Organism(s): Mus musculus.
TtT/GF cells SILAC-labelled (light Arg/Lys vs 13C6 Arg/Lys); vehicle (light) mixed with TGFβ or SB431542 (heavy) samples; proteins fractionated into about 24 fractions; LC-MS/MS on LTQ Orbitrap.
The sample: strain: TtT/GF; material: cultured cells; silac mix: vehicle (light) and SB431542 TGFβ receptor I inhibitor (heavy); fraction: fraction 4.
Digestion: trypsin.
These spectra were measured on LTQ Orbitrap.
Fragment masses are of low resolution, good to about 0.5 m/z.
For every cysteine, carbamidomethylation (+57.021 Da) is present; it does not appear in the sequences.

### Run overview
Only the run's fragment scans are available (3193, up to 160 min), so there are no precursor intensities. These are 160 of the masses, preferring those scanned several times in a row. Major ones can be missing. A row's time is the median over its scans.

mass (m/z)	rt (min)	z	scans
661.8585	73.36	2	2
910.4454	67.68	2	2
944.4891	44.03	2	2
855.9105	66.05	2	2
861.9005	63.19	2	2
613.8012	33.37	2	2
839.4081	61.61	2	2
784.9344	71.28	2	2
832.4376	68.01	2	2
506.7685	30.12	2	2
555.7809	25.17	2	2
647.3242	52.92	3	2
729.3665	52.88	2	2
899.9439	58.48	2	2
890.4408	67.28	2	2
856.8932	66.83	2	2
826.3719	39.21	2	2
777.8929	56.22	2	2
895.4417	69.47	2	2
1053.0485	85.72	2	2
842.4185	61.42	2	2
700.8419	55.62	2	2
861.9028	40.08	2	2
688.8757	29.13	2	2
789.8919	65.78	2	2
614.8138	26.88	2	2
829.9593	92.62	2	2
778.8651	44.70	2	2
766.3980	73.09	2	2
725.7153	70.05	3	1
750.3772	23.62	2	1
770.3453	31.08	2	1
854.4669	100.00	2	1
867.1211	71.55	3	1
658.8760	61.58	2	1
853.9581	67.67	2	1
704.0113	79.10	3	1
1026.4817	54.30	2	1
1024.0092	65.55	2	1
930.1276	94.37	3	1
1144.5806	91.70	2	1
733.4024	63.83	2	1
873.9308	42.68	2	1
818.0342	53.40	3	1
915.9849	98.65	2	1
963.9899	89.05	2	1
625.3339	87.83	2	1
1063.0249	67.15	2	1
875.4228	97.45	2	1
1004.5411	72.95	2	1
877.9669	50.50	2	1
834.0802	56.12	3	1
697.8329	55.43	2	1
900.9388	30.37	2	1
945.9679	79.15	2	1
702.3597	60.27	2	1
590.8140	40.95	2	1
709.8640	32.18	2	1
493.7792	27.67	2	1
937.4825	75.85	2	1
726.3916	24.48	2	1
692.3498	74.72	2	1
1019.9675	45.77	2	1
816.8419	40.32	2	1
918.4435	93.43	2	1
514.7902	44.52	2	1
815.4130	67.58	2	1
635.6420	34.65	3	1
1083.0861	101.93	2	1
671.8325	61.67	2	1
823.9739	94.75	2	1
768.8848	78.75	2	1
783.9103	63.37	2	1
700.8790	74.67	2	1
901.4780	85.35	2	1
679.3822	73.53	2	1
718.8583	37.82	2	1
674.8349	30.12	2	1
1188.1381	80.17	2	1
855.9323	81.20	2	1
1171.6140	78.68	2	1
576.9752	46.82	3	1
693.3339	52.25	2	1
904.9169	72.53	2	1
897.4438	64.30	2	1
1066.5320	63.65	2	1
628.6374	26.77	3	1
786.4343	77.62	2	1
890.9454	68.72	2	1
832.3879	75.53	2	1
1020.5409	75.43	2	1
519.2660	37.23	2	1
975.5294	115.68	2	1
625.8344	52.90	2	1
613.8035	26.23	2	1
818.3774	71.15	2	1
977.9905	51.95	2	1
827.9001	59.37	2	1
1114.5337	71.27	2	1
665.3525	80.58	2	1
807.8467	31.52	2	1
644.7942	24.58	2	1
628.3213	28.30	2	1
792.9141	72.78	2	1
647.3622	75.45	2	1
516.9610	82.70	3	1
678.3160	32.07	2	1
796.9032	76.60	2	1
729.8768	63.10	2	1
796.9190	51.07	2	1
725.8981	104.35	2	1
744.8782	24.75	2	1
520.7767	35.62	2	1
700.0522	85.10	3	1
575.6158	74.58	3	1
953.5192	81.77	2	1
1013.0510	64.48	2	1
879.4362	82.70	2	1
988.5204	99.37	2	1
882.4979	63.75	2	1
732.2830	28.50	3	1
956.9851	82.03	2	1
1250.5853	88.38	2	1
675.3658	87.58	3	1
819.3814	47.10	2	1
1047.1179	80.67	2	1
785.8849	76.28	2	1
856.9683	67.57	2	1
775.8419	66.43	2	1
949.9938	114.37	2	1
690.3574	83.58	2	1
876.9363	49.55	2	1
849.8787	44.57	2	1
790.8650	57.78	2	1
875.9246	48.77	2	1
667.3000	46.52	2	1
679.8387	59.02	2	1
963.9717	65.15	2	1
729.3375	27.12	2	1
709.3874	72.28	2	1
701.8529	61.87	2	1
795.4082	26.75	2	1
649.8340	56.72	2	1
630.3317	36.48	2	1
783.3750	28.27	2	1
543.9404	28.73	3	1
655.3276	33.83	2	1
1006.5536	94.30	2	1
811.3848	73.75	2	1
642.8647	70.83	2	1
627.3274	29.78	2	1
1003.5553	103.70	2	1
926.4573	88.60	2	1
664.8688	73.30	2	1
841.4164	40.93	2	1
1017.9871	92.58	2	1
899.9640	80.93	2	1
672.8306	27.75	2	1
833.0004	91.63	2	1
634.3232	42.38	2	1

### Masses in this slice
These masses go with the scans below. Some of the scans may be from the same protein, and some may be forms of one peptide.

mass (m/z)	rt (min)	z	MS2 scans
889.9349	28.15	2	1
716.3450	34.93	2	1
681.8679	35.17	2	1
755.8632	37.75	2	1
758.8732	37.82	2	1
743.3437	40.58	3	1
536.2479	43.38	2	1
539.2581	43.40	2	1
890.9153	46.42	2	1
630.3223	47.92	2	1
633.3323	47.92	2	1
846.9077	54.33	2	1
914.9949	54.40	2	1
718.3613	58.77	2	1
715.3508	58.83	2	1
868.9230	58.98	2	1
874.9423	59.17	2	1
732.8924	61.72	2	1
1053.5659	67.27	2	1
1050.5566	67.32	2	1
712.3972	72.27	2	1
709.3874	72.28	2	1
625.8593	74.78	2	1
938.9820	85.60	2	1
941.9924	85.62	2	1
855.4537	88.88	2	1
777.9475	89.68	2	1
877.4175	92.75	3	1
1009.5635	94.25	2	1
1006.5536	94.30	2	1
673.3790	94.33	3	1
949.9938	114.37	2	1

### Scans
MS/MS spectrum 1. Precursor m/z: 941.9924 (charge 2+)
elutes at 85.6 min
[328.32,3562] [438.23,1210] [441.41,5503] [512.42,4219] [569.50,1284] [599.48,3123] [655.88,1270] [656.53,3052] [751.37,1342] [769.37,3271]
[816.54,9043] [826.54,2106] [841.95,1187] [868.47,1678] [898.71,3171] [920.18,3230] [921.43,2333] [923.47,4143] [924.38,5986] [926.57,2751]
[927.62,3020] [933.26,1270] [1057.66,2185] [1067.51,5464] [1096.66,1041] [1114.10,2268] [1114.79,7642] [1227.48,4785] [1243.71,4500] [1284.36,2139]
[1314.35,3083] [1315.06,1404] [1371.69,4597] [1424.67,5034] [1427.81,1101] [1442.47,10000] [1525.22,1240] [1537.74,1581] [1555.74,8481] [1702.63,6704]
Assigned peaks: [(328.32, "y2 +FR[Label:13C(6)]"), (441.41, "y3 +L"), (512.42, "y4 +A"), (599.48, "y5 +S"), (656.53, "y6 +G"), (816.54, "y7 +C"), (1057.66, "y9 +LQ"), (1114.79, "y10 +G"), (1243.71, "y11 +E"), (1314.35, "y12 +A"), (1427.81, "y13 +L"), (841.95, "y16^2 +ALA"), (569.50, "b6"), (769.37, "b8 +AE"), (826.54, "b9 +G"), (1067.51, "b11 +LQ"), (1227.48, "b12 +C"), (1284.36, "b13 +G"), (1371.69, "b14 +S"), (1555.74, "b16 +AL"), (926.57, "y8-18"), (1096.66, "y10-18"), (868.47, "y17-18^2"), (438.23, "b5-18"), (751.37, "b8-18"), (1424.67, "b15-18"), (1537.74, "b16-18"), (933.26, "p-18^2")]
Assignment: EAALALAEGLQCGSALFR[Label:13C(6)]
Reliability: near certain
Also possible: none close

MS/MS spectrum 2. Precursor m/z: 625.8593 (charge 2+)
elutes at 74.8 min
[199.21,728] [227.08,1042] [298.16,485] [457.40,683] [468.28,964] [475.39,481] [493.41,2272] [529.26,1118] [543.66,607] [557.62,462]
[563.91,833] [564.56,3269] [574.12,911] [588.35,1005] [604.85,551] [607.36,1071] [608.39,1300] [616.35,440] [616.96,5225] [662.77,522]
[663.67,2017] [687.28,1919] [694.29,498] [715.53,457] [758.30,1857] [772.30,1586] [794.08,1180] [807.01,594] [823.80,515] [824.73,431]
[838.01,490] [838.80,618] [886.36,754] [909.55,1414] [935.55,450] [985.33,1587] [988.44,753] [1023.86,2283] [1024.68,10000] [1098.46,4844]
Assigned peaks: [(493.41, "y4"), (564.56, "y5 +A"), (663.67, "y6 +V"), (909.55, "y8 +DM"), (1024.68, "y9 +D"), (227.08, "b2 +LI"), (457.40, "b4 +DD"), (588.35, "b5 +M"), (687.28, "b6 +V"), (758.30, "b7 +A"), (886.36, "b8 +Q"), (985.33, "b9 +V"), (1098.46, "b10 +L"), (475.39, "y4-18"), (199.21, "a2"), (616.96, "p-18^2")]
Assignment: LIDDMVAQVLK[Label:13C(6)]
Reliability: near certain
Also possible: none close

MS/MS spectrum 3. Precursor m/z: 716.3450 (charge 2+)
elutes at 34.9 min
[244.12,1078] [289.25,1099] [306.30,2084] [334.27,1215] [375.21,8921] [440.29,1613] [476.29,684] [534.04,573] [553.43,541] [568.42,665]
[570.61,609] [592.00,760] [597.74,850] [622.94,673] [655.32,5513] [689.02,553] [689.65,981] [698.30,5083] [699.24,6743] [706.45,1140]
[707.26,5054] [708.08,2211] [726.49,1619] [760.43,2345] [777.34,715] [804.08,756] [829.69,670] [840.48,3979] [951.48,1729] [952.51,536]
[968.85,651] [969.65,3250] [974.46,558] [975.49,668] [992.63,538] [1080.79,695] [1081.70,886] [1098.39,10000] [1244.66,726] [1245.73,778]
Assigned peaks: [(440.29, "y4"), (568.42, "y5 +Q"), (655.32, "y6 +S"), (726.49, "y7 +A"), (840.48, "y8 +N"), (969.65, "y9 +E"), (1098.39, "y10 +E"), (1245.73, "y11 +F"), (334.27, "b2 +WF"), (706.45, "b5 +EEN"), (777.34, "b6 +A"), (992.63, "b8 +SQ"), (951.48, "y9-18"), (476.29, "y9-18^2"), (1081.70, "y10-17"), (760.43, "b6-17"), (974.46, "b8-18"), (975.49, "b8-17"), (306.30, "a2"), (707.26, "p-18^2")]
Assignment: WFEENASQSTVK[Label:13C(6)]
Reliability: near certain
Also possible: none close

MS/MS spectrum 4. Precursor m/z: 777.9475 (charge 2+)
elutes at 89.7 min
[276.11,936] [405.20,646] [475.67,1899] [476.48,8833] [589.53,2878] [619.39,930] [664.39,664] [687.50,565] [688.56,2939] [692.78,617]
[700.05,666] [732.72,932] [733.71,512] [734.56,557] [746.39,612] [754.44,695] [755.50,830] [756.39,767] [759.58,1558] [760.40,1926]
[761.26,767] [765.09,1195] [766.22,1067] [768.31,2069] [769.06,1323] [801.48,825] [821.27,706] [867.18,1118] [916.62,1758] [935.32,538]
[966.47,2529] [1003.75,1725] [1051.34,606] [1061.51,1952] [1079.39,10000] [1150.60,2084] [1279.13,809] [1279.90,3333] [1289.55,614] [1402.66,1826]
Assigned peaks: [(476.48, "y4"), (589.53, "y5 +I"), (688.56, "y6 +V"), (801.48, "y7 +I"), (916.62, "y8 +D"), (1003.75, "y9 +S"), (1150.60, "y10 +F"), (1279.90, "y11 +E"), (276.11, "b2 +FQ"), (405.20, "b3 +E"), (754.44, "b6 +FSD"), (867.18, "b7 +I"), (966.47, "b8 +V"), (1079.39, "b9 +I"), (1289.55, "b11 +PL"), (1402.66, "b12 +I"), (1061.51, "b9-18")]
Assignment: FQEFSDIVIPLIK[Label:13C(6)]
Reliability: near certain
Also possible: none close

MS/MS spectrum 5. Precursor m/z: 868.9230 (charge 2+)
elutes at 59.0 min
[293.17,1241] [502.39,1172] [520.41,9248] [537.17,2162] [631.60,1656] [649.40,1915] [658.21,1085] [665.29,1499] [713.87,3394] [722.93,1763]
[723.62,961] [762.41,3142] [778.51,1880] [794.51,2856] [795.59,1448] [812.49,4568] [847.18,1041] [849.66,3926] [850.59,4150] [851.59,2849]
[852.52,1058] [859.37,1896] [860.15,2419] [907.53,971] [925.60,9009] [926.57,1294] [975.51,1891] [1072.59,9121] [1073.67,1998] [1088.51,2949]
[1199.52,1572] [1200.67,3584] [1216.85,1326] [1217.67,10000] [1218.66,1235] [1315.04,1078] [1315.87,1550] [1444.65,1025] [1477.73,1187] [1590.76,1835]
Assigned peaks: [(520.41, "y4"), (649.40, "y5 +E"), (762.41, "y6 +L"), (925.60, "y7 +Y"), (1072.59, "y8 +F"), (1200.67, "y9 +K"), (1315.87, "y10 +D"), (1444.65, "y11 +E"), (722.93, "y11^2"), (293.17, "b2 +YE"), (537.17, "b4 +ED"), (665.29, "b5 +K"), (812.49, "b6 +F"), (975.51, "b7 +Y"), (1088.51, "b8 +L"), (1217.67, "b9 +E"), (1477.73, "b11 +PY"), (1590.76, "b12 +L"), (502.39, "y4-18"), (907.53, "y7-18"), (713.87, "y11-18^2"), (778.51, "y12-18^2"), (794.51, "b6-18"), (1199.52, "b9-18"), (658.21, "y10^2 or b10^2"), (860.15, "p-18^2"), (795.59, "b6-18+i"), (926.57, "y7+i"), (1073.67, "y8+i"), (1218.66, "b9+i")]
Assignment: YEEDKFYLEPYLK
Reliability: near certain
Also possible: none close

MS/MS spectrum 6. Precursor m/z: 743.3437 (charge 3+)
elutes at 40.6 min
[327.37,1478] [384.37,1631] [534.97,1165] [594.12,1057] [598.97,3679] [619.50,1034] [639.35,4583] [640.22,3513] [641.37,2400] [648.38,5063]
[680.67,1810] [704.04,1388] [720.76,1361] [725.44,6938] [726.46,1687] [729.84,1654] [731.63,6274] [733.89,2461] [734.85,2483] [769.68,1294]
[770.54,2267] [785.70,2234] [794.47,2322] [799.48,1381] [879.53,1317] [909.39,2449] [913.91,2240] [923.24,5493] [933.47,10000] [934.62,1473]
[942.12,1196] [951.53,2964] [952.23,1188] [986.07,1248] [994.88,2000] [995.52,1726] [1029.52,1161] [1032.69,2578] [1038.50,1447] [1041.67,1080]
Assigned peaks: [(327.37, "y3 +SSK[Label:13C(6)]"), (384.37, "y4 +G"), (770.54, "y7 +EEQ"), (933.47, "y8 +Y"), (1032.69, "y9 +V"), (598.97, "b11^2"), (648.38, "b12^2 +V"), (729.84, "b13^2 +Y"), (794.47, "b14^2 +E"), (923.24, "b16^2 +EQ"), (951.53, "b17^2 +G"), (1038.50, "b19^2 +SS"), (639.35, "b12-18^2"), (785.70, "b14-18^2"), (986.07, "b18-18^2"), (909.39, "b9 or y16-17^2"), (1029.52, "y18^2 or b19-18^2"), (934.62, "y8+i")]
Assignment: VAHSDDGVQWTVYEEQGSSK[Label:13C(6)]
Reliability: near certain
Also possible: none close

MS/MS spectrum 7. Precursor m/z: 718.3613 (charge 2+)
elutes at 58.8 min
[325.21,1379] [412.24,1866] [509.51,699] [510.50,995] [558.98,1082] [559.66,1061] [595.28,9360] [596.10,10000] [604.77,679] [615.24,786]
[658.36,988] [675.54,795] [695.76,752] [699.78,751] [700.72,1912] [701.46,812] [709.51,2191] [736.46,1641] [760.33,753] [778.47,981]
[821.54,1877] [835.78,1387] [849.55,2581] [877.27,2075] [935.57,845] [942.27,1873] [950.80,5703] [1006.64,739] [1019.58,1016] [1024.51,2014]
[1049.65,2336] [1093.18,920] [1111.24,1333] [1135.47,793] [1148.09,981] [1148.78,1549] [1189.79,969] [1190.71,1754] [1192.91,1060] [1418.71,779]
Assigned peaks: [(325.21, "y3 +GSR[Label:13C(6)]"), (412.24, "y4 +S"), (658.36, "y6 +VF"), (821.54, "y7 +Y"), (950.80, "y8 +E"), (1049.65, "y9 +V"), (1148.78, "y10 +V"), (615.24, "b6"), (778.47, "b7 +Y"), (877.27, "b8 +V"), (1024.51, "b9 +F"), (760.33, "b7-18"), (1006.64, "b9-18"), (849.55, "a8"), (709.51, "p-18^2")]
Assignment: SEAVVEYVFSGSR[Label:13C(6)]
Reliability: near certain
Also possible: none close

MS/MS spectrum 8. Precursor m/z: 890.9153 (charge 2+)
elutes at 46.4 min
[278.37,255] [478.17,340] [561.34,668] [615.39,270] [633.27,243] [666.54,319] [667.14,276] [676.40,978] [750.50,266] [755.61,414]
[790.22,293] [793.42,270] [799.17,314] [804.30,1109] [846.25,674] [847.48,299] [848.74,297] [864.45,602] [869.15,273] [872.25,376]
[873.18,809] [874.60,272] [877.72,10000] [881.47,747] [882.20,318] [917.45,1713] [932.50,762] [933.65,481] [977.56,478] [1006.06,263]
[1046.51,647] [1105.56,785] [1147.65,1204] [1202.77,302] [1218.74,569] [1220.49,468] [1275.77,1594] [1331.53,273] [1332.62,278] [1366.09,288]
Assigned peaks: [(561.34, "y4"), (676.40, "y5 +D"), (804.30, "y6 +Q"), (917.45, "y7 +L"), (1046.51, "y8 +E"), (1147.65, "y9 +T"), (1218.74, "y10 +A"), (1275.77, "y11 +G"), (755.61, "y13^2 +AY"), (799.17, "y14^2 +S"), (864.45, "b9"), (977.56, "b10 +L"), (1105.56, "b11 +Q"), (1220.49, "b12 +D"), (1202.77, "b12-18"), (882.20, "p-18^2")]
Assignment: LASAYGATELQDYCGR[Label:13C(6)]
Reliability: near certain
Also possible: none close

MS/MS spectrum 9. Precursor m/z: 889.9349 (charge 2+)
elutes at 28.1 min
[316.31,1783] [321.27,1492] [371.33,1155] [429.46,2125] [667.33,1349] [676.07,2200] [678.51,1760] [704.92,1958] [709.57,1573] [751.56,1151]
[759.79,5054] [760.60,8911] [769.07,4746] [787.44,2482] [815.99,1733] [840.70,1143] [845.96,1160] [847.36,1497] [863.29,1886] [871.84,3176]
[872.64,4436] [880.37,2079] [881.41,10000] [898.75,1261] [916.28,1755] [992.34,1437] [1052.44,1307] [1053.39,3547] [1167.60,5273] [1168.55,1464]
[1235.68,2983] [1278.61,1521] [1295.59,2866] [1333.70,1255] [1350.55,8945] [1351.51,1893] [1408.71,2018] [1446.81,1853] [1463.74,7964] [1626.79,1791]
Assigned peaks: [(316.31, "y2 +YK[Label:13C(6)]"), (429.46, "y3 +I"), (787.44, "y6 +NED"), (916.28, "y7 +E"), (1053.39, "y8 +H"), (1167.60, "y9 +N"), (1295.59, "y10 +Q"), (1408.71, "y11 +L"), (704.92, "y11^2"), (769.07, "y12^2 +Q"), (371.33, "b3 +IEQ"), (863.29, "b7"), (992.34, "b8 +E"), (1235.68, "b10 +NE"), (1350.55, "b11 +D"), (676.07, "b11^2"), (1463.74, "b12 +I"), (1626.79, "b13 +Y"), (1278.61, "y10-17"), (709.57, "b6-17"), (1333.70, "b11-17"), (1446.81, "b12-17"), (1168.55, "y9+i"), (1351.51, "b11+i")]
Assignment: IEQLQNHENEDIYK[Label:13C(6)]
Reliability: near certain
Also possible: none close

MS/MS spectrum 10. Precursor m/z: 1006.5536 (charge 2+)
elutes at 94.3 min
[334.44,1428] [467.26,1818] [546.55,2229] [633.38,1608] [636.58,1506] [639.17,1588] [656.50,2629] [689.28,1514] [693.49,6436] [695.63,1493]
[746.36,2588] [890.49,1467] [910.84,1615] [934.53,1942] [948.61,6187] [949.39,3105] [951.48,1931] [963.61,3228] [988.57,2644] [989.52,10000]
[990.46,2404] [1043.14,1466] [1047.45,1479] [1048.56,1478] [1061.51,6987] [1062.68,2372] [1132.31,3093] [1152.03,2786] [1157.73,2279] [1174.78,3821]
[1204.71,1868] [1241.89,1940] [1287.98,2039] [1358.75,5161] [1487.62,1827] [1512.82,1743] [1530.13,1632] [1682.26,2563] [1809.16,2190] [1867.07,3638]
Assigned peaks: [(546.55, "y5"), (633.38, "y6 +S"), (746.36, "y7 +L"), (948.61, "y9 +SD"), (1061.51, "y10 +I"), (1174.78, "y11 +L"), (1287.98, "y12 +L"), (1358.75, "y13 +A"), (951.48, "b9"), (1152.03, "b11 +IS"), (1809.16, "b17"), (1157.73, "y11-17"), (636.58, "b6-18"), (934.53, "b9-17"), (1062.68, "y10+i")]
Assignment: LQNGLQALLISDLSNVEGK
Reliability: near certain
Also possible: none close

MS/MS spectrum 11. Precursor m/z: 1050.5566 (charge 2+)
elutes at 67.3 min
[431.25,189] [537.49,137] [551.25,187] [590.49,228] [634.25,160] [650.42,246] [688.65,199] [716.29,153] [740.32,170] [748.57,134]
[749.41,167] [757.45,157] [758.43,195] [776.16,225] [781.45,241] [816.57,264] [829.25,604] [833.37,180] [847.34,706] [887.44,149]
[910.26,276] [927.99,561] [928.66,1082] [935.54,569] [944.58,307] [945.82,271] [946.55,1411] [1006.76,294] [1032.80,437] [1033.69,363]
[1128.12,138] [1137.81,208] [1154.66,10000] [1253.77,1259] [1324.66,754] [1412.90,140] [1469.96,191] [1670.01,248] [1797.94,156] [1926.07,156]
Assigned peaks: [(431.25, "y3 +QQR"), (816.57, "y7"), (944.58, "y8 +Q"), (1154.66, "y10 +PL"), (1253.77, "y11 +V"), (1324.66, "y12 +A"), (590.49, "b5"), (847.34, "b8 +SVA"), (946.55, "b9 +V"), (1412.90, "b13"), (1469.96, "b14 +G"), (1670.01, "b16 +AE"), (1797.94, "b17 +Q"), (1926.07, "b18 +Q"), (1137.81, "y10-17"), (935.54, "y17-18^2"), (928.66, "b9-18")]
Assignment: LVTFESVAVPLQQGAEQQR
Reliability: near certain
Also possible: none close

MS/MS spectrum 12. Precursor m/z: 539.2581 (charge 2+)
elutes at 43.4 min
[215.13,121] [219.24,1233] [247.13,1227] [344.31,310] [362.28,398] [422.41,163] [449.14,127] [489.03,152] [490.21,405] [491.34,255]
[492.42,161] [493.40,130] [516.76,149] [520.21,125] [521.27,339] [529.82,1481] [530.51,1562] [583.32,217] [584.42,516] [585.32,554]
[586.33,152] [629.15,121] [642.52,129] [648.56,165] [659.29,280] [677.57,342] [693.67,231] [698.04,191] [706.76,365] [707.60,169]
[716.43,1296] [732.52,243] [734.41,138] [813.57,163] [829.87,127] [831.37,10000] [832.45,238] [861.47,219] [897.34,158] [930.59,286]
Assigned peaks: [(659.29, "y4"), (716.43, "y5 +G"), (831.37, "y6 +D"), (930.59, "y7 +V"), (247.13, "b2 +FV"), (362.28, "b3 +D"), (219.24, "a2"), (832.45, "y6+i")]
Assignment: FVDGEWYR[Label:13C(6)]
Reliability: near certain
Also possible: none close

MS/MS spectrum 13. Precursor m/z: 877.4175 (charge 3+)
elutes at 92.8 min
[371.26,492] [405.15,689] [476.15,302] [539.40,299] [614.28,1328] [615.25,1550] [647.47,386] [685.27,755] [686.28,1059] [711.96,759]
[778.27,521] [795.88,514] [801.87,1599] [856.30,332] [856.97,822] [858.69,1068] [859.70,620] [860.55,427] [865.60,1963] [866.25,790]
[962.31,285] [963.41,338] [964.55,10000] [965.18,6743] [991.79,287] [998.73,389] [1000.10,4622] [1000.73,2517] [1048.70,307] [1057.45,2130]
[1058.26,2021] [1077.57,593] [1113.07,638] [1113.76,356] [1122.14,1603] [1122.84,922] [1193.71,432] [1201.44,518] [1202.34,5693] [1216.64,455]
Assigned peaks: [(405.15, "y3 +SHR[Label:13C(6)]"), (647.47, "y5 +NQ"), (778.27, "y6 +M"), (1077.57, "y9 +GEL"), (539.40, "y9^2"), (858.69, "y15^2"), (964.55, "y17^2 +PD"), (1000.10, "y18^2 +A"), (1057.45, "y19^2 +D"), (1122.14, "y20^2 +E"), (1202.34, "y21^2 +C"), (614.28, "b5-18"), (615.25, "b5-17"), (685.27, "b6-18"), (686.28, "b6-17"), (711.96, "b13-18^2"), (1216.64, "b22-18^2"), (801.87, "y21^3 or y14^2")]
Assignment: QVCEDAPDNAVQLLGELMNQSHR[Label:13C(6)]
Reliability: near certain
Also possible: none close

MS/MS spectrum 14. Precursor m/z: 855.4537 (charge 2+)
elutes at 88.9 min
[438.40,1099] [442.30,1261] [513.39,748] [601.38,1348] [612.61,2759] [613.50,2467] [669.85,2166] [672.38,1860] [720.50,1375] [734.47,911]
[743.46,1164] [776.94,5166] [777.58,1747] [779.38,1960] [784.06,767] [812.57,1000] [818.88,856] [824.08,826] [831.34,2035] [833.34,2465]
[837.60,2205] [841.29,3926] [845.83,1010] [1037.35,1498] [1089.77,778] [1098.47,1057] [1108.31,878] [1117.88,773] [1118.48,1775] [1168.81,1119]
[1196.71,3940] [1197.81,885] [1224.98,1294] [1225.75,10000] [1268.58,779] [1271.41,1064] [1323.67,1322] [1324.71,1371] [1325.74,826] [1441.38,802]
Assigned peaks: [(442.30, "y3 +FNR[Label:13C(6)]"), (612.61, "y5 +GL"), (743.46, "y6 +M"), (1225.75, "y11"), (669.85, "y12^2 +L"), (734.47, "y13^2 +E"), (1098.47, "b10"), (1268.58, "b12 +GL"), (837.60, "b8-17")]
Assignment: EIELPSGQLMGLFNR[Label:13C(6)]
Reliability: likely
Also possible: none close

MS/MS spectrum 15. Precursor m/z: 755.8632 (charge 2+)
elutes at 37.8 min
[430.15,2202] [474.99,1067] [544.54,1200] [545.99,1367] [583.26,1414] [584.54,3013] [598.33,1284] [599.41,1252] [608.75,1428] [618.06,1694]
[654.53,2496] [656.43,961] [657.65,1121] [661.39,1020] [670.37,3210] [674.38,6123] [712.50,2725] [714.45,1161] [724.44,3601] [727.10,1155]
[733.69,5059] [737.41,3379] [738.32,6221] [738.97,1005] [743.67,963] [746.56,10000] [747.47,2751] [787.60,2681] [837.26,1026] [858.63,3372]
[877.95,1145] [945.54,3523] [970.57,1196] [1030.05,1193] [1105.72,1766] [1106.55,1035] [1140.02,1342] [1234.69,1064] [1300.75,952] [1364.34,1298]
Assigned peaks: [(674.38, "y6"), (787.60, "y7 +L"), (858.63, "y8 +A"), (430.15, "y8^2"), (945.54, "y9 +S"), (1105.72, "y10 +C"), (1234.69, "y11 +E"), (618.06, "y11^2"), (724.44, "b6"), (837.26, "b7 +L"), (656.43, "y6-18"), (544.54, "y10-18^2"), (746.56, "p-18^2"), (1106.55, "y10+i")]
Assignment: YLECSALQQDGVK
Reliability: near certain
Also possible: none close

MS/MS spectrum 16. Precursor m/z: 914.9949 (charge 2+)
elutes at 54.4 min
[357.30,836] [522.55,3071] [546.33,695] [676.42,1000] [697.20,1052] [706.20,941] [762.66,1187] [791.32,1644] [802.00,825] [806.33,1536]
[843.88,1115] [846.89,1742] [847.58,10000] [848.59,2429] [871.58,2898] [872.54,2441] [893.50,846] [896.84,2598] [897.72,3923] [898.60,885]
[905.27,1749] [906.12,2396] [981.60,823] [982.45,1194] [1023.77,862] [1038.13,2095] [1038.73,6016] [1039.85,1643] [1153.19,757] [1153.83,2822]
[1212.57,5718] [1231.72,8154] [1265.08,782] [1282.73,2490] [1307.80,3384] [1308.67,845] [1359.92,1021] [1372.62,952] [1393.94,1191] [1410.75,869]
Assigned peaks: [(806.33, "y7"), (1231.72, "y11"), (1359.92, "y12 +Q"), (357.30, "b3 +NEI"), (1023.77, "b9"), (906.12, "p-18^2")]
Assignment: NEILQPSLQGPQTELR[Label:13C(6)]
Reliability: long shot
Also possible: SLRLQLESEREQNVK [long shot]
Different peptides fit this precursor.

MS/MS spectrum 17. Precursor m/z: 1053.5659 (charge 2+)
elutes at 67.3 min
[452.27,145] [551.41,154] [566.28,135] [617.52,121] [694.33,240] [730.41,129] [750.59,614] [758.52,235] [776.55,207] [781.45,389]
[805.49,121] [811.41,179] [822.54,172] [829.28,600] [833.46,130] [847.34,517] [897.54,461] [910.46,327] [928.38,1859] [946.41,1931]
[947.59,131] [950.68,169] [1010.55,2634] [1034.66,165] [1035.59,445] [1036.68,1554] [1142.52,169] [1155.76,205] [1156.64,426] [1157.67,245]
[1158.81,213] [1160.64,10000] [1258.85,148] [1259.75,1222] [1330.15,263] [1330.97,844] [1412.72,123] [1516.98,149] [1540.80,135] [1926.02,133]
Relative to scan 11, this peptide measures about 6.02 Da heavier. The peaks in common include that scan's b8, b9 and b18. Moved by the same mass: scan 11's y7 to 822.54, y10 to 1160.64, y11 to 1259.75, y12 to 1330.97.
Assigned peaks: [(566.28, "y4"), (694.33, "y6 +GA"), (822.54, "y7 +Q"), (1160.64, "y10 +PLQ"), (1259.75, "y11 +V"), (1330.97, "y12 +A"), (776.55, "b7"), (847.34, "b8 +A"), (946.41, "b9 +V"), (1156.64, "b11 +PL"), (1540.80, "b15"), (1926.02, "b18 +EQQ"), (758.52, "b7-18"), (829.28, "b8-18"), (928.38, "b9-18"), (947.59, "b9+i"), (1157.67, "b11+i")]
Assignment: LVTFESVAVPLQQGAEQQR[Label:13C(6)]
Reliability: near certain
Also possible: none close

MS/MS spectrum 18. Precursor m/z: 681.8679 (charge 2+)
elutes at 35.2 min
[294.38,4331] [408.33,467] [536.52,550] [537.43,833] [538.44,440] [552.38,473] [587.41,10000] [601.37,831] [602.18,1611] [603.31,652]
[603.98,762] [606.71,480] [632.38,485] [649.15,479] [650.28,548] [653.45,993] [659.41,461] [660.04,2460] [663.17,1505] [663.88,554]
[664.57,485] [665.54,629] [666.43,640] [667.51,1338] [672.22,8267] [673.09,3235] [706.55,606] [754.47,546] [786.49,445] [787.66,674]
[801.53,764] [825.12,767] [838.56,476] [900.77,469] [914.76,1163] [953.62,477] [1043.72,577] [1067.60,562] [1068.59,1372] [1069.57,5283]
Assigned peaks: [(294.38, "y2 +LR[Label:13C(6)]"), (653.45, "y5 +DED"), (787.66, "y6 +K[Label:13C(6)]"), (900.77, "y7 +L"), (1069.57, "b9")]
Assignment: AYEVLK[Label:13C(6)]DEDLR[Label:13C(6)]
Reliability: near certain
Also possible: none close

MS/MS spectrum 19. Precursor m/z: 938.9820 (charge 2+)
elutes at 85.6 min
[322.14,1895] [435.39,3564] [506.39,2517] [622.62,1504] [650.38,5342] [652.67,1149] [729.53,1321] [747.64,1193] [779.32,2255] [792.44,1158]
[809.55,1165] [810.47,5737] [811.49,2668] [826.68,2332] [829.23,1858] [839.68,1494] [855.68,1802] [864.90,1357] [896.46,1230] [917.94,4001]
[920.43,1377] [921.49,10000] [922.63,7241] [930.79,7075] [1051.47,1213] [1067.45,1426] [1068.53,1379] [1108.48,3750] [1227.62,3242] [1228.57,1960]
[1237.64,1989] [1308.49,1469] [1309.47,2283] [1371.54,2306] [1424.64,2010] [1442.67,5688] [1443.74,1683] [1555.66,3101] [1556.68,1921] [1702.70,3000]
Relative to scan 1, this peptide measures about 6.02 Da lighter. The peaks in common include scan 1's b9, b11, b12, b14 and b16. Moved by the same mass: scan 1's y2 to 322.14, y3 to 435.39, y4 to 506.39, y6 to 650.38, y7 to 810.47.
Assigned peaks: [(322.14, "y2 +FR"), (435.39, "y3 +L"), (506.39, "y4 +A"), (650.38, "y6 +GS"), (810.47, "y7 +C"), (1051.47, "y9 +LQ"), (1108.48, "y10 +G"), (1237.64, "y11 +E"), (1308.49, "y12 +A"), (826.68, "b9"), (1067.45, "b11 +LQ"), (1227.62, "b12 +C"), (1371.54, "b14 +GS"), (1442.67, "b15 +A"), (1555.66, "b16 +L"), (1702.70, "b17 +F"), (792.44, "y7-18"), (920.43, "y8-18"), (1424.64, "b15-18"), (921.49, "b10-18 or y8-17"), (930.79, "p-17^2"), (811.49, "y7+i"), (1228.57, "b12+i"), (1443.74, "b15+i"), (1556.68, "b16+i")]
Assignment: EAALALAEGLQCGSALFR
Reliability: near certain
Also possible: none close

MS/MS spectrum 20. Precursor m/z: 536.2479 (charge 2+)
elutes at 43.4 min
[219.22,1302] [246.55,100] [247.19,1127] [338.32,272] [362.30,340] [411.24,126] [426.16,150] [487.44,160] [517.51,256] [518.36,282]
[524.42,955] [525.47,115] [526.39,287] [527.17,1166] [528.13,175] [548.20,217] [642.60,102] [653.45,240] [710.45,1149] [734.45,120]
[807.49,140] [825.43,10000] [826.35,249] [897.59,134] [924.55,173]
Compared with scan 12, this peptide measures about 6.02 Da lighter. The peaks in common include scan 12's b2 and b3. Moved by the same mass: that scan's y4 to 653.45, y5 to 710.45, y6 to 825.43.
Assigned peaks: [(338.32, "y2 +YR"), (524.42, "y3 +W"), (653.45, "y4 +E"), (710.45, "y5 +G"), (825.43, "y6 +D"), (247.19, "b2 +FV"), (362.30, "b3 +D"), (734.45, "b6 +GEW"), (897.59, "b7 +Y"), (807.49, "y6-18"), (219.22, "a2"), (527.17, "p-18^2"), (525.47, "y3+i"), (826.35, "y6+i")]
Assignment: FVDGEWYR
Reliability: near certain
Also possible: none close

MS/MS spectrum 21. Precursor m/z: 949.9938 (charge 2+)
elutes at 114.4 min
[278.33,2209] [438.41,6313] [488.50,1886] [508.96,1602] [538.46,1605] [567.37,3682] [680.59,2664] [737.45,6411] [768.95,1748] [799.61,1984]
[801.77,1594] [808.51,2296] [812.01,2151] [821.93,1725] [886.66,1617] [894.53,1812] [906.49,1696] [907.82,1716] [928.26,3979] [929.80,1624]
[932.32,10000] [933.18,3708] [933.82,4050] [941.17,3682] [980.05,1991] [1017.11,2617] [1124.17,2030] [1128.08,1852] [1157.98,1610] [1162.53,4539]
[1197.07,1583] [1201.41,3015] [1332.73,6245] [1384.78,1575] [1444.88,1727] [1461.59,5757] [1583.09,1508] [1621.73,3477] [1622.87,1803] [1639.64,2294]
Assigned peaks: [(278.33, "y2 +PR[Label:13C(6)]"), (438.41, "y3 +C"), (567.37, "y4 +E"), (680.59, "y5 +I"), (737.45, "y6 +G"), (808.51, "y7 +A"), (1162.53, "b10"), (1332.73, "b12 +GI"), (1461.59, "b13 +E"), (1621.73, "b14 +C"), (508.96, "y9-18^2"), (941.17, "p-18^2"), (1622.87, "b14+i")]
Assignment: ETCLITFLLAGIECPR[Label:13C(6)]
Reliability: toss-up
Also possible: none close

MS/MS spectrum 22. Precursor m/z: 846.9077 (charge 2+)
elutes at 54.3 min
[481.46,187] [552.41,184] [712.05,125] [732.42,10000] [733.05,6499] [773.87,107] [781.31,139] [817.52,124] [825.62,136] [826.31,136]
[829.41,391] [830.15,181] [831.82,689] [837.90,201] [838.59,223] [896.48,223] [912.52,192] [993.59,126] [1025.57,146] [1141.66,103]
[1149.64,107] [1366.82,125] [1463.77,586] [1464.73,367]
Assigned peaks: [(552.41, "y4"), (1463.77, "y12"), (732.42, "y12^2"), (1141.66, "b10"), (837.90, "p-18^2"), (1464.73, "y12+i")]
Assignment: TQPPEDISCIAWNR[Label:13C(6)]
Reliability: near certain
Also possible: none close

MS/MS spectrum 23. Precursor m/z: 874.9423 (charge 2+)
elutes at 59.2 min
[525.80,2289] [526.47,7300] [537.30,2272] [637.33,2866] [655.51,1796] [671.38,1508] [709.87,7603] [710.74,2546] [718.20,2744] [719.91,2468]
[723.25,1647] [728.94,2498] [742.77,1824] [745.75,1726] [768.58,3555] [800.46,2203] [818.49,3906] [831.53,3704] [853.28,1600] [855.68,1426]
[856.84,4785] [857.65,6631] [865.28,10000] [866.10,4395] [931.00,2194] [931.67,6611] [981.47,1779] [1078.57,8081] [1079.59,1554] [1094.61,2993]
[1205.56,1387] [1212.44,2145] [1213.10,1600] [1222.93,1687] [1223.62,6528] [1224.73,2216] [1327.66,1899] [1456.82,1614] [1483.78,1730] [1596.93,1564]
Relative to scan 5, the neutral mass is about 12.04 Da heavier. Recurring here: that scan's b4. Shifted by that mass, divided by the ion's charge: that scan's y11 to 1456.82, y11^2 to 728.94.
Assigned peaks: [(526.47, "y4"), (655.51, "y5 +E"), (768.58, "y6 +L"), (931.67, "y7 +Y"), (1078.57, "y8 +F"), (1456.82, "y11 +EDK[Label:13C(6)]"), (728.94, "y11^2"), (537.30, "b4"), (671.38, "b5 +K[Label:13C(6)]"), (818.49, "b6 +F"), (981.47, "b7 +Y"), (1094.61, "b8 +L"), (1223.62, "b9 +E"), (1483.78, "b11 +PY"), (1596.93, "b12 +L"), (800.46, "b6-18"), (1205.56, "b9-18"), (1079.59, "y8+i"), (1224.73, "b9+i")]
Assignment: YEEDK[Label:13C(6)]FYLEPYLK[Label:13C(6)]
Reliability: near certain
Also possible: none close

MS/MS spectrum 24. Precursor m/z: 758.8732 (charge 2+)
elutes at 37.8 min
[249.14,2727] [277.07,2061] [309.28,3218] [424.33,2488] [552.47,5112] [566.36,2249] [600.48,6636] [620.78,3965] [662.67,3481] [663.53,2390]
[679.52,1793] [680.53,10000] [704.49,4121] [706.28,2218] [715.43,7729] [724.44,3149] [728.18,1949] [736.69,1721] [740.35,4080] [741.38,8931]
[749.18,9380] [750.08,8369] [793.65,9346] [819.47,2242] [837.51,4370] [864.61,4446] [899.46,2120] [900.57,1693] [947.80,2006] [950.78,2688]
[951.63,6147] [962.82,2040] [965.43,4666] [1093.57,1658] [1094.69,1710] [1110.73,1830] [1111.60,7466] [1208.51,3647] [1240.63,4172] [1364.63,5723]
Against scan 15, this peptide measures about 6.02 Da heavier. The peaks in common include that scan's b6 and b7. Moved by the same mass: that scan's y6 to 680.53, y7 to 793.65, y8 to 864.61, y9 to 951.63, y10 to 1111.60.
Assigned peaks: [(309.28, "y3 +GVK[Label:13C(6)]"), (424.33, "y4 +D"), (552.47, "y5 +Q"), (680.53, "y6 +Q"), (793.65, "y7 +L"), (864.61, "y8 +A"), (951.63, "y9 +S"), (1111.60, "y10 +C"), (1240.63, "y11 +E"), (620.78, "y11^2"), (277.07, "b2 +YL"), (566.36, "b4 +EC"), (724.44, "b6 +SA"), (837.51, "b7 +L"), (965.43, "b8 +Q"), (1093.57, "b9 +Q"), (1208.51, "b10 +D"), (1364.63, "b12 +GV"), (1094.69, "y10-17"), (706.28, "b6-18"), (819.47, "b7-18"), (249.14, "a2")]
Assignment: YLECSALQQDGVK[Label:13C(6)]
Reliability: near certain
Also possible: none close

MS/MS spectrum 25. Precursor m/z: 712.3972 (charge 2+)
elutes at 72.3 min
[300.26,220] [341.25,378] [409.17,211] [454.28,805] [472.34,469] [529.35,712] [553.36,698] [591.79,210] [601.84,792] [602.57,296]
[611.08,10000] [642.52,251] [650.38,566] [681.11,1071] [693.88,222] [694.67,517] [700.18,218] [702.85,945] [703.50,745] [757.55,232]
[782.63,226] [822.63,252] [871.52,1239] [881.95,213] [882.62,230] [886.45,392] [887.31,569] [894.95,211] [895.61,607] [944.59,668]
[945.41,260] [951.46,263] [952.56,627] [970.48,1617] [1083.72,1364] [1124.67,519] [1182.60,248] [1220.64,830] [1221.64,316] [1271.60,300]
Assigned peaks: [(300.26, "y2 +FK[Label:13C(6)]"), (472.34, "y4 +GD"), (529.35, "y5 +G"), (642.52, "y6 +L"), (757.55, "y7 +D"), (871.52, "y8 +N"), (970.48, "y9 +V"), (1083.72, "y10 +I"), (1182.60, "y11 +V"), (591.79, "y11^2"), (341.25, "b4"), (553.36, "b6 +IV"), (782.63, "b8 +ND"), (895.61, "b9 +L"), (1124.67, "b12 +GGD"), (1271.60, "b13 +F"), (650.38, "b7-17"), (454.28, "b5 or y4-18"), (703.50, "p-18^2")]
Assignment: GALVIVNDLGGDFK[Label:13C(6)]
Reliability: near certain
Also possible: none close

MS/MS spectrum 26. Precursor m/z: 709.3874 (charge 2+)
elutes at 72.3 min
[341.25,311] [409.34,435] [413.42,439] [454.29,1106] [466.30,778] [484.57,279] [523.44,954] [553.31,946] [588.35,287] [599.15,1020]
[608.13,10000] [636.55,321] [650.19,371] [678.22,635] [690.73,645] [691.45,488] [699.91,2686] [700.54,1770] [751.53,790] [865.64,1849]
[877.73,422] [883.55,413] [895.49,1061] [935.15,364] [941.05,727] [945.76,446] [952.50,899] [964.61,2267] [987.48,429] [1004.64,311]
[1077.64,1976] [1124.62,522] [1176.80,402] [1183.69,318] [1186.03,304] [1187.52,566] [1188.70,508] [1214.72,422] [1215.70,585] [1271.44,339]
Against scan 25, this peptide measures about 6.02 Da lighter. Shared peaks include scan 25's b4, b6, b9 and b12. Shifted by that mass: scan 25's y4 to 466.30, y5 to 523.44, y7 to 751.53, y8 to 865.64, y9 to 964.61.
Assigned peaks: [(409.34, "y3 +DFK"), (466.30, "y4 +G"), (523.44, "y5 +G"), (751.53, "y7 +DL"), (865.64, "y8 +N"), (964.61, "y9 +V"), (1077.64, "y10 +I"), (1176.80, "y11 +V"), (341.25, "b4"), (454.29, "b5 +I"), (553.31, "b6 +V"), (895.49, "b9 +NDL"), (952.50, "b10 +G"), (1124.62, "b12 +GD"), (877.73, "b9-18"), (700.54, "p-18^2")]
Assignment: GALVIVNDLGGDFK
Reliability: near certain
Also possible: none close

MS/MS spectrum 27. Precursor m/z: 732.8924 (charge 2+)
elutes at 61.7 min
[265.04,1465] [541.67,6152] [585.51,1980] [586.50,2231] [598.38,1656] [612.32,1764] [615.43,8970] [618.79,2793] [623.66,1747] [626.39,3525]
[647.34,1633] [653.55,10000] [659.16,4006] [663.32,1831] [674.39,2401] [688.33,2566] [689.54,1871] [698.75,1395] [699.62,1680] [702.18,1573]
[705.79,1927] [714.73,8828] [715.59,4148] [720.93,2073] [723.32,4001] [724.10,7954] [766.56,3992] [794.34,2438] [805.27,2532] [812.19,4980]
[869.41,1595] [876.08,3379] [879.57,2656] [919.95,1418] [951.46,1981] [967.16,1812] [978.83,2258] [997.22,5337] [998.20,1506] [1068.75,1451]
Assigned peaks: [(653.55, "y6"), (766.56, "y7 +L"), (879.57, "y8 +L"), (978.83, "y9 +V"), (586.50, "b5"), (699.62, "b6 +L"), (1068.75, "b10"), (724.10, "p-18^2")]
Assignment: AWTQVLLGQAEDK[Label:13C(6)]
Reliability: near certain
Also possible: none close

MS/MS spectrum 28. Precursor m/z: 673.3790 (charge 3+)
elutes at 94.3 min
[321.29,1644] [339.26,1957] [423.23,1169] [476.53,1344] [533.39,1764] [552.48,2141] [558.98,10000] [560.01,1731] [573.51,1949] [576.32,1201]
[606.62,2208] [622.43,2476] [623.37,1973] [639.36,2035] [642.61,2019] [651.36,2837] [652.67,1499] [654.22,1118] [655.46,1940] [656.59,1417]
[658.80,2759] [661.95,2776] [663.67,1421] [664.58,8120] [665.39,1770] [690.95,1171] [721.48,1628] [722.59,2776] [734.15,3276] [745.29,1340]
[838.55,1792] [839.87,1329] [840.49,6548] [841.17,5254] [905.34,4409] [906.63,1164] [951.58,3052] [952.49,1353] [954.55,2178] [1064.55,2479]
Compared with scan 10, the neutral mass is about 6.02 Da heavier. The peaks in common include scan 10's b9. Shifted by that mass: scan 10's y5 to 552.48, y6 to 639.36, y9 to 954.55.
Assigned peaks: [(339.26, "y3 +EGK[Label:13C(6)]"), (552.48, "y5 +NV"), (639.36, "y6 +S"), (954.55, "y9 +SDL"), (838.55, "b8"), (951.58, "b9 +L"), (476.53, "b9^2"), (1064.55, "b10 +I"), (576.32, "b11^2 +S"), (734.15, "b14^2 +DLS"), (840.49, "b16^2 +NV"), (905.34, "b17^2 +E"), (321.29, "y3-18"), (952.49, "b9+i")]
Assignment: LQNGLQALLISDLSNVEGK[Label:13C(6)]
Reliability: very likely
Also possible: none close

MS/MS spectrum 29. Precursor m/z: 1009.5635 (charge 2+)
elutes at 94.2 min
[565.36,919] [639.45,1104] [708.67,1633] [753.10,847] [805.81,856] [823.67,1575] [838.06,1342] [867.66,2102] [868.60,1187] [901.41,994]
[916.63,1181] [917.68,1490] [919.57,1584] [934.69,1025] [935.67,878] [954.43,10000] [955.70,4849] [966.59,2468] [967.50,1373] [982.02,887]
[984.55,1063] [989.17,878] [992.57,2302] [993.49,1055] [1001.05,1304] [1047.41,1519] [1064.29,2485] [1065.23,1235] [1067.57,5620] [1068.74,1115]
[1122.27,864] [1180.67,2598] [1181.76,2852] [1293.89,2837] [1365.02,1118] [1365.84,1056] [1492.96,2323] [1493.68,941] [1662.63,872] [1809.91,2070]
Relative to scan 10, this peptide measures about 6.02 Da heavier. Moved by the same mass: that scan's y6 to 639.45, y9 to 954.43, y10 to 1067.57, y11 to 1180.67, y12 to 1293.89.
Assigned peaks: [(639.45, "y6"), (867.66, "y8 +DL"), (954.43, "y9 +S"), (1067.57, "y10 +I"), (1180.67, "y11 +L"), (1293.89, "y12 +L"), (1365.02, "y13 +A"), (1492.96, "y14 +Q"), (934.69, "b9-17"), (868.60, "y8+i"), (1068.74, "y10+i"), (1365.84, "y13+i")]
Assignment: LQNGLQALLISDLSNVEGK[Label:13C(6)]
Reliability: near certain
Also possible: none close

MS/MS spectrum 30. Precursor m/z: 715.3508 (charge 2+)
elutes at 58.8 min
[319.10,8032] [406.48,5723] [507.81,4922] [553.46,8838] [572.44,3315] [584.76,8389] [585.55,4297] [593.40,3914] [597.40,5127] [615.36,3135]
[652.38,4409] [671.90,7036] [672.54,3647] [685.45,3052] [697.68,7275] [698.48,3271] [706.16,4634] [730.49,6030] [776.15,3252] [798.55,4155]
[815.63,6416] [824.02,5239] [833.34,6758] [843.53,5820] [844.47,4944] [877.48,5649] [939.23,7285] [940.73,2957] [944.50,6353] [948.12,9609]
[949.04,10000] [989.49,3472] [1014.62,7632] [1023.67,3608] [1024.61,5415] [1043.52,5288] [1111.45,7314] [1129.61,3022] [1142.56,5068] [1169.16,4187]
Relative to scan 7, this peptide measures about 6.02 Da lighter. Shared peaks include that scan's b6, b8 and b9. Moved by the same mass: that scan's y3 to 319.10, y4 to 406.48, y6 to 652.38, y7 to 815.63, y8 to 944.50.
Assigned peaks: [(319.10, "y3 +GSR"), (406.48, "y4 +S"), (553.46, "y5 +F"), (652.38, "y6 +V"), (815.63, "y7 +Y"), (944.50, "y8 +E"), (1043.52, "y9 +V"), (1142.56, "y10 +V"), (671.90, "y12^2 +EA"), (615.36, "b6"), (877.48, "b8 +YV"), (1024.61, "b9 +F"), (1111.45, "b10 +S"), (706.16, "p-18^2")]
Assignment: SEAVVEYVFSGSR
Reliability: near certain
Also possible: none close

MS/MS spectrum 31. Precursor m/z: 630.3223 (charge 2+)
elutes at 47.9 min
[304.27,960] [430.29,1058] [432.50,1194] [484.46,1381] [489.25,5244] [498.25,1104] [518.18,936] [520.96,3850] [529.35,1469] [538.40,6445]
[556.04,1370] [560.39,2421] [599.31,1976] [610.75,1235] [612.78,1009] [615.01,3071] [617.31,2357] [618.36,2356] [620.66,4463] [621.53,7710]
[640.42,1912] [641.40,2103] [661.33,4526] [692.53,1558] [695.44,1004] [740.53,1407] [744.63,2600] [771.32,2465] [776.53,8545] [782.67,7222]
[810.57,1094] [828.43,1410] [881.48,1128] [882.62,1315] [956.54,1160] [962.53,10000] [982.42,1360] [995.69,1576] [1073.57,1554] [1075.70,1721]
Assigned peaks: [(304.27, "y2 +ER"), (489.25, "y4 +GQ"), (560.39, "y5 +A"), (661.33, "y6 +T"), (776.53, "y7 +D"), (962.53, "y8 +W"), (1075.70, "y9 +I"), (538.40, "y9^2"), (484.46, "b4"), (599.31, "b5 +D"), (771.32, "b7 +TA"), (828.43, "b8 +G"), (956.54, "b9 +Q"), (810.57, "b8-18"), (621.53, "p-18^2")]
Assignment: LAIWDTAGQER
Reliability: near certain
Also possible: none close

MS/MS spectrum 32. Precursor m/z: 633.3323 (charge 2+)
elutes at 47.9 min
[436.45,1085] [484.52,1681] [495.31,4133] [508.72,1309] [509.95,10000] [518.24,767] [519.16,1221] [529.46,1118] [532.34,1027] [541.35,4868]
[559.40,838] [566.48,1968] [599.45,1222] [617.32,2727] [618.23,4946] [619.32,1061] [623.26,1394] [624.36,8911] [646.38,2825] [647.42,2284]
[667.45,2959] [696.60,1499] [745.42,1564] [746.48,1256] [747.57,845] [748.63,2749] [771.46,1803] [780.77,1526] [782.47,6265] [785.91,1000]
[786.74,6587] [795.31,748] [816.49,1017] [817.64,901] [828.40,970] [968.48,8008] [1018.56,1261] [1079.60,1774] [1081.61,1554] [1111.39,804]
Relative to scan 31, this peptide measures about 6.02 Da heavier. Recurring here: that scan's b5, b7 and b8. Shifted by that mass: scan 31's y4 to 495.31, y5 to 566.48, y6 to 667.45, y7 to 782.47, y8 to 968.48.
Assigned peaks: [(495.31, "y4"), (566.48, "y5 +A"), (667.45, "y6 +T"), (782.47, "y7 +D"), (968.48, "y8 +W"), (1081.61, "y9 +I"), (541.35, "y9^2"), (599.45, "b5"), (771.46, "b7 +TA"), (828.40, "b8 +G"), (624.36, "p-18^2")]
Assignment: LAIWDTAGQER[Label:13C(6)]
Reliability: near certain
Also possible: none close

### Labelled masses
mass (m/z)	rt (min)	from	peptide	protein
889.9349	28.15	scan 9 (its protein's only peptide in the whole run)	IEQLQNHENEDIYK[Label:13C(6)]	Kpna4 (rests on one peptide)
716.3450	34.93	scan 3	WFEENASQSTVK[Label:13C(6)]	Ilf2
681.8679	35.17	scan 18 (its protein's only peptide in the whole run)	AYEVLK[Label:13C(6)]DEDLR[Label:13C(6)]	Dnajc10 (rests on one peptide)
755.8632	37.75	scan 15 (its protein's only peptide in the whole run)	YLECSALQQDGVK	Rhog (rests on one peptide)
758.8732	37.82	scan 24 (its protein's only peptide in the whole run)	YLECSALQQDGVK[Label:13C(6)]	Rhog (rests on one peptide)
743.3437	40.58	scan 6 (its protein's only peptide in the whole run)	VAHSDDGVQWTVYEEQGSSK[Label:13C(6)]	Mfge8 (rests on one peptide)
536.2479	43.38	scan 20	FVDGEWYR	Snd1
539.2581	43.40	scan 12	FVDGEWYR[Label:13C(6)]	Snd1
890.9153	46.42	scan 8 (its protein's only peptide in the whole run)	LASAYGATELQDYCGR[Label:13C(6)]	Lgals3bp (rests on one peptide)
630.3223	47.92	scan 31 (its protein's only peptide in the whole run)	LAIWDTAGQER	Rab18 (or a close relative) (rests on one peptide)
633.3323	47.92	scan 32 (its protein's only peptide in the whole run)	LAIWDTAGQER[Label:13C(6)]	Rab18 (or a close relative) (rests on one peptide)
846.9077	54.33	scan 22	TQPPEDISCIAWNR[Label:13C(6)]	Sec31a
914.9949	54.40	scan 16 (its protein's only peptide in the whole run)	NEILQPSLQGPQTELR[Label:13C(6)] (only a guess)	Klhl22, if the peptide is right (rests on one peptide)
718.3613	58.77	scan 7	SEAVVEYVFSGSR[Label:13C(6)]	Snd1
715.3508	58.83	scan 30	SEAVVEYVFSGSR	Snd1
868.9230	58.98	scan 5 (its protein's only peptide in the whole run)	YEEDKFYLEPYLK	Uqcrb (rests on one peptide)
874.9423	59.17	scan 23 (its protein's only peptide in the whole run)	YEEDK[Label:13C(6)]FYLEPYLK[Label:13C(6)]	Uqcrb (rests on one peptide)
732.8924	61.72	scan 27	AWTQVLLGQAEDK[Label:13C(6)]	Dync1h1
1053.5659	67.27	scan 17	LVTFESVAVPLQQGAEQQR[Label:13C(6)]	Sec31a
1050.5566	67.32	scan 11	LVTFESVAVPLQQGAEQQR	Sec31a
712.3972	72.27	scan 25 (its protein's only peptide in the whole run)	GALVIVNDLGGDFK[Label:13C(6)]	Hsd17b4 (rests on one peptide)
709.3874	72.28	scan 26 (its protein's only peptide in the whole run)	GALVIVNDLGGDFK	Hsd17b4 (rests on one peptide)
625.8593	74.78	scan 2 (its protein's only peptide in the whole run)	LIDDMVAQVLK[Label:13C(6)]	Idh2 (rests on one peptide)
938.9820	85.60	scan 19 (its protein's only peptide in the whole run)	EAALALAEGLQCGSALFR	Dohh (rests on one peptide)
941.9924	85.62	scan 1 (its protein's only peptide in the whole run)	EAALALAEGLQCGSALFR[Label:13C(6)]	Dohh (rests on one peptide)
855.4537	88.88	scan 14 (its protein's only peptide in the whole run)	EIELPSGQLMGLFNR[Label:13C(6)] (uncertain)	Nat10, if the peptide is right (rests on one peptide)
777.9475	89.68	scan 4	FQEFSDIVIPLIK[Label:13C(6)]	Ecpas
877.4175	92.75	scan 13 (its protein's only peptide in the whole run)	QVCEDAPDNAVQLLGELMNQSHR[Label:13C(6)]	Galk2 (rests on one peptide)
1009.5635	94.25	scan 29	LQNGLQALLISDLSNVEGK[Label:13C(6)]	Nrdc
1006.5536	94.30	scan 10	LQNGLQALLISDLSNVEGK	Nrdc
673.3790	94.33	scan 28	LQNGLQALLISDLSNVEGK[Label:13C(6)]	Nrdc
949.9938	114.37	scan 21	ETCLITFLLAGIECPR[Label:13C(6)] (only a guess)	Snd1, if the peptide is right

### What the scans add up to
- Scans 7, 12, 20 and 30: 2 peptides of Staphylococcal nuclease domain-containing protein 1 (Snd1, Q78PY7). These scans cover residues 527-539 and 740-747 of its 910 residues. Scan 21 may belong here too.
- Scans 11, 17 and 22: 2 peptides of Protein transport protein Sec31A (Sec31a, Q3UPL0). These scans cover residues 165-178 and 404-422 of its 1230 residues.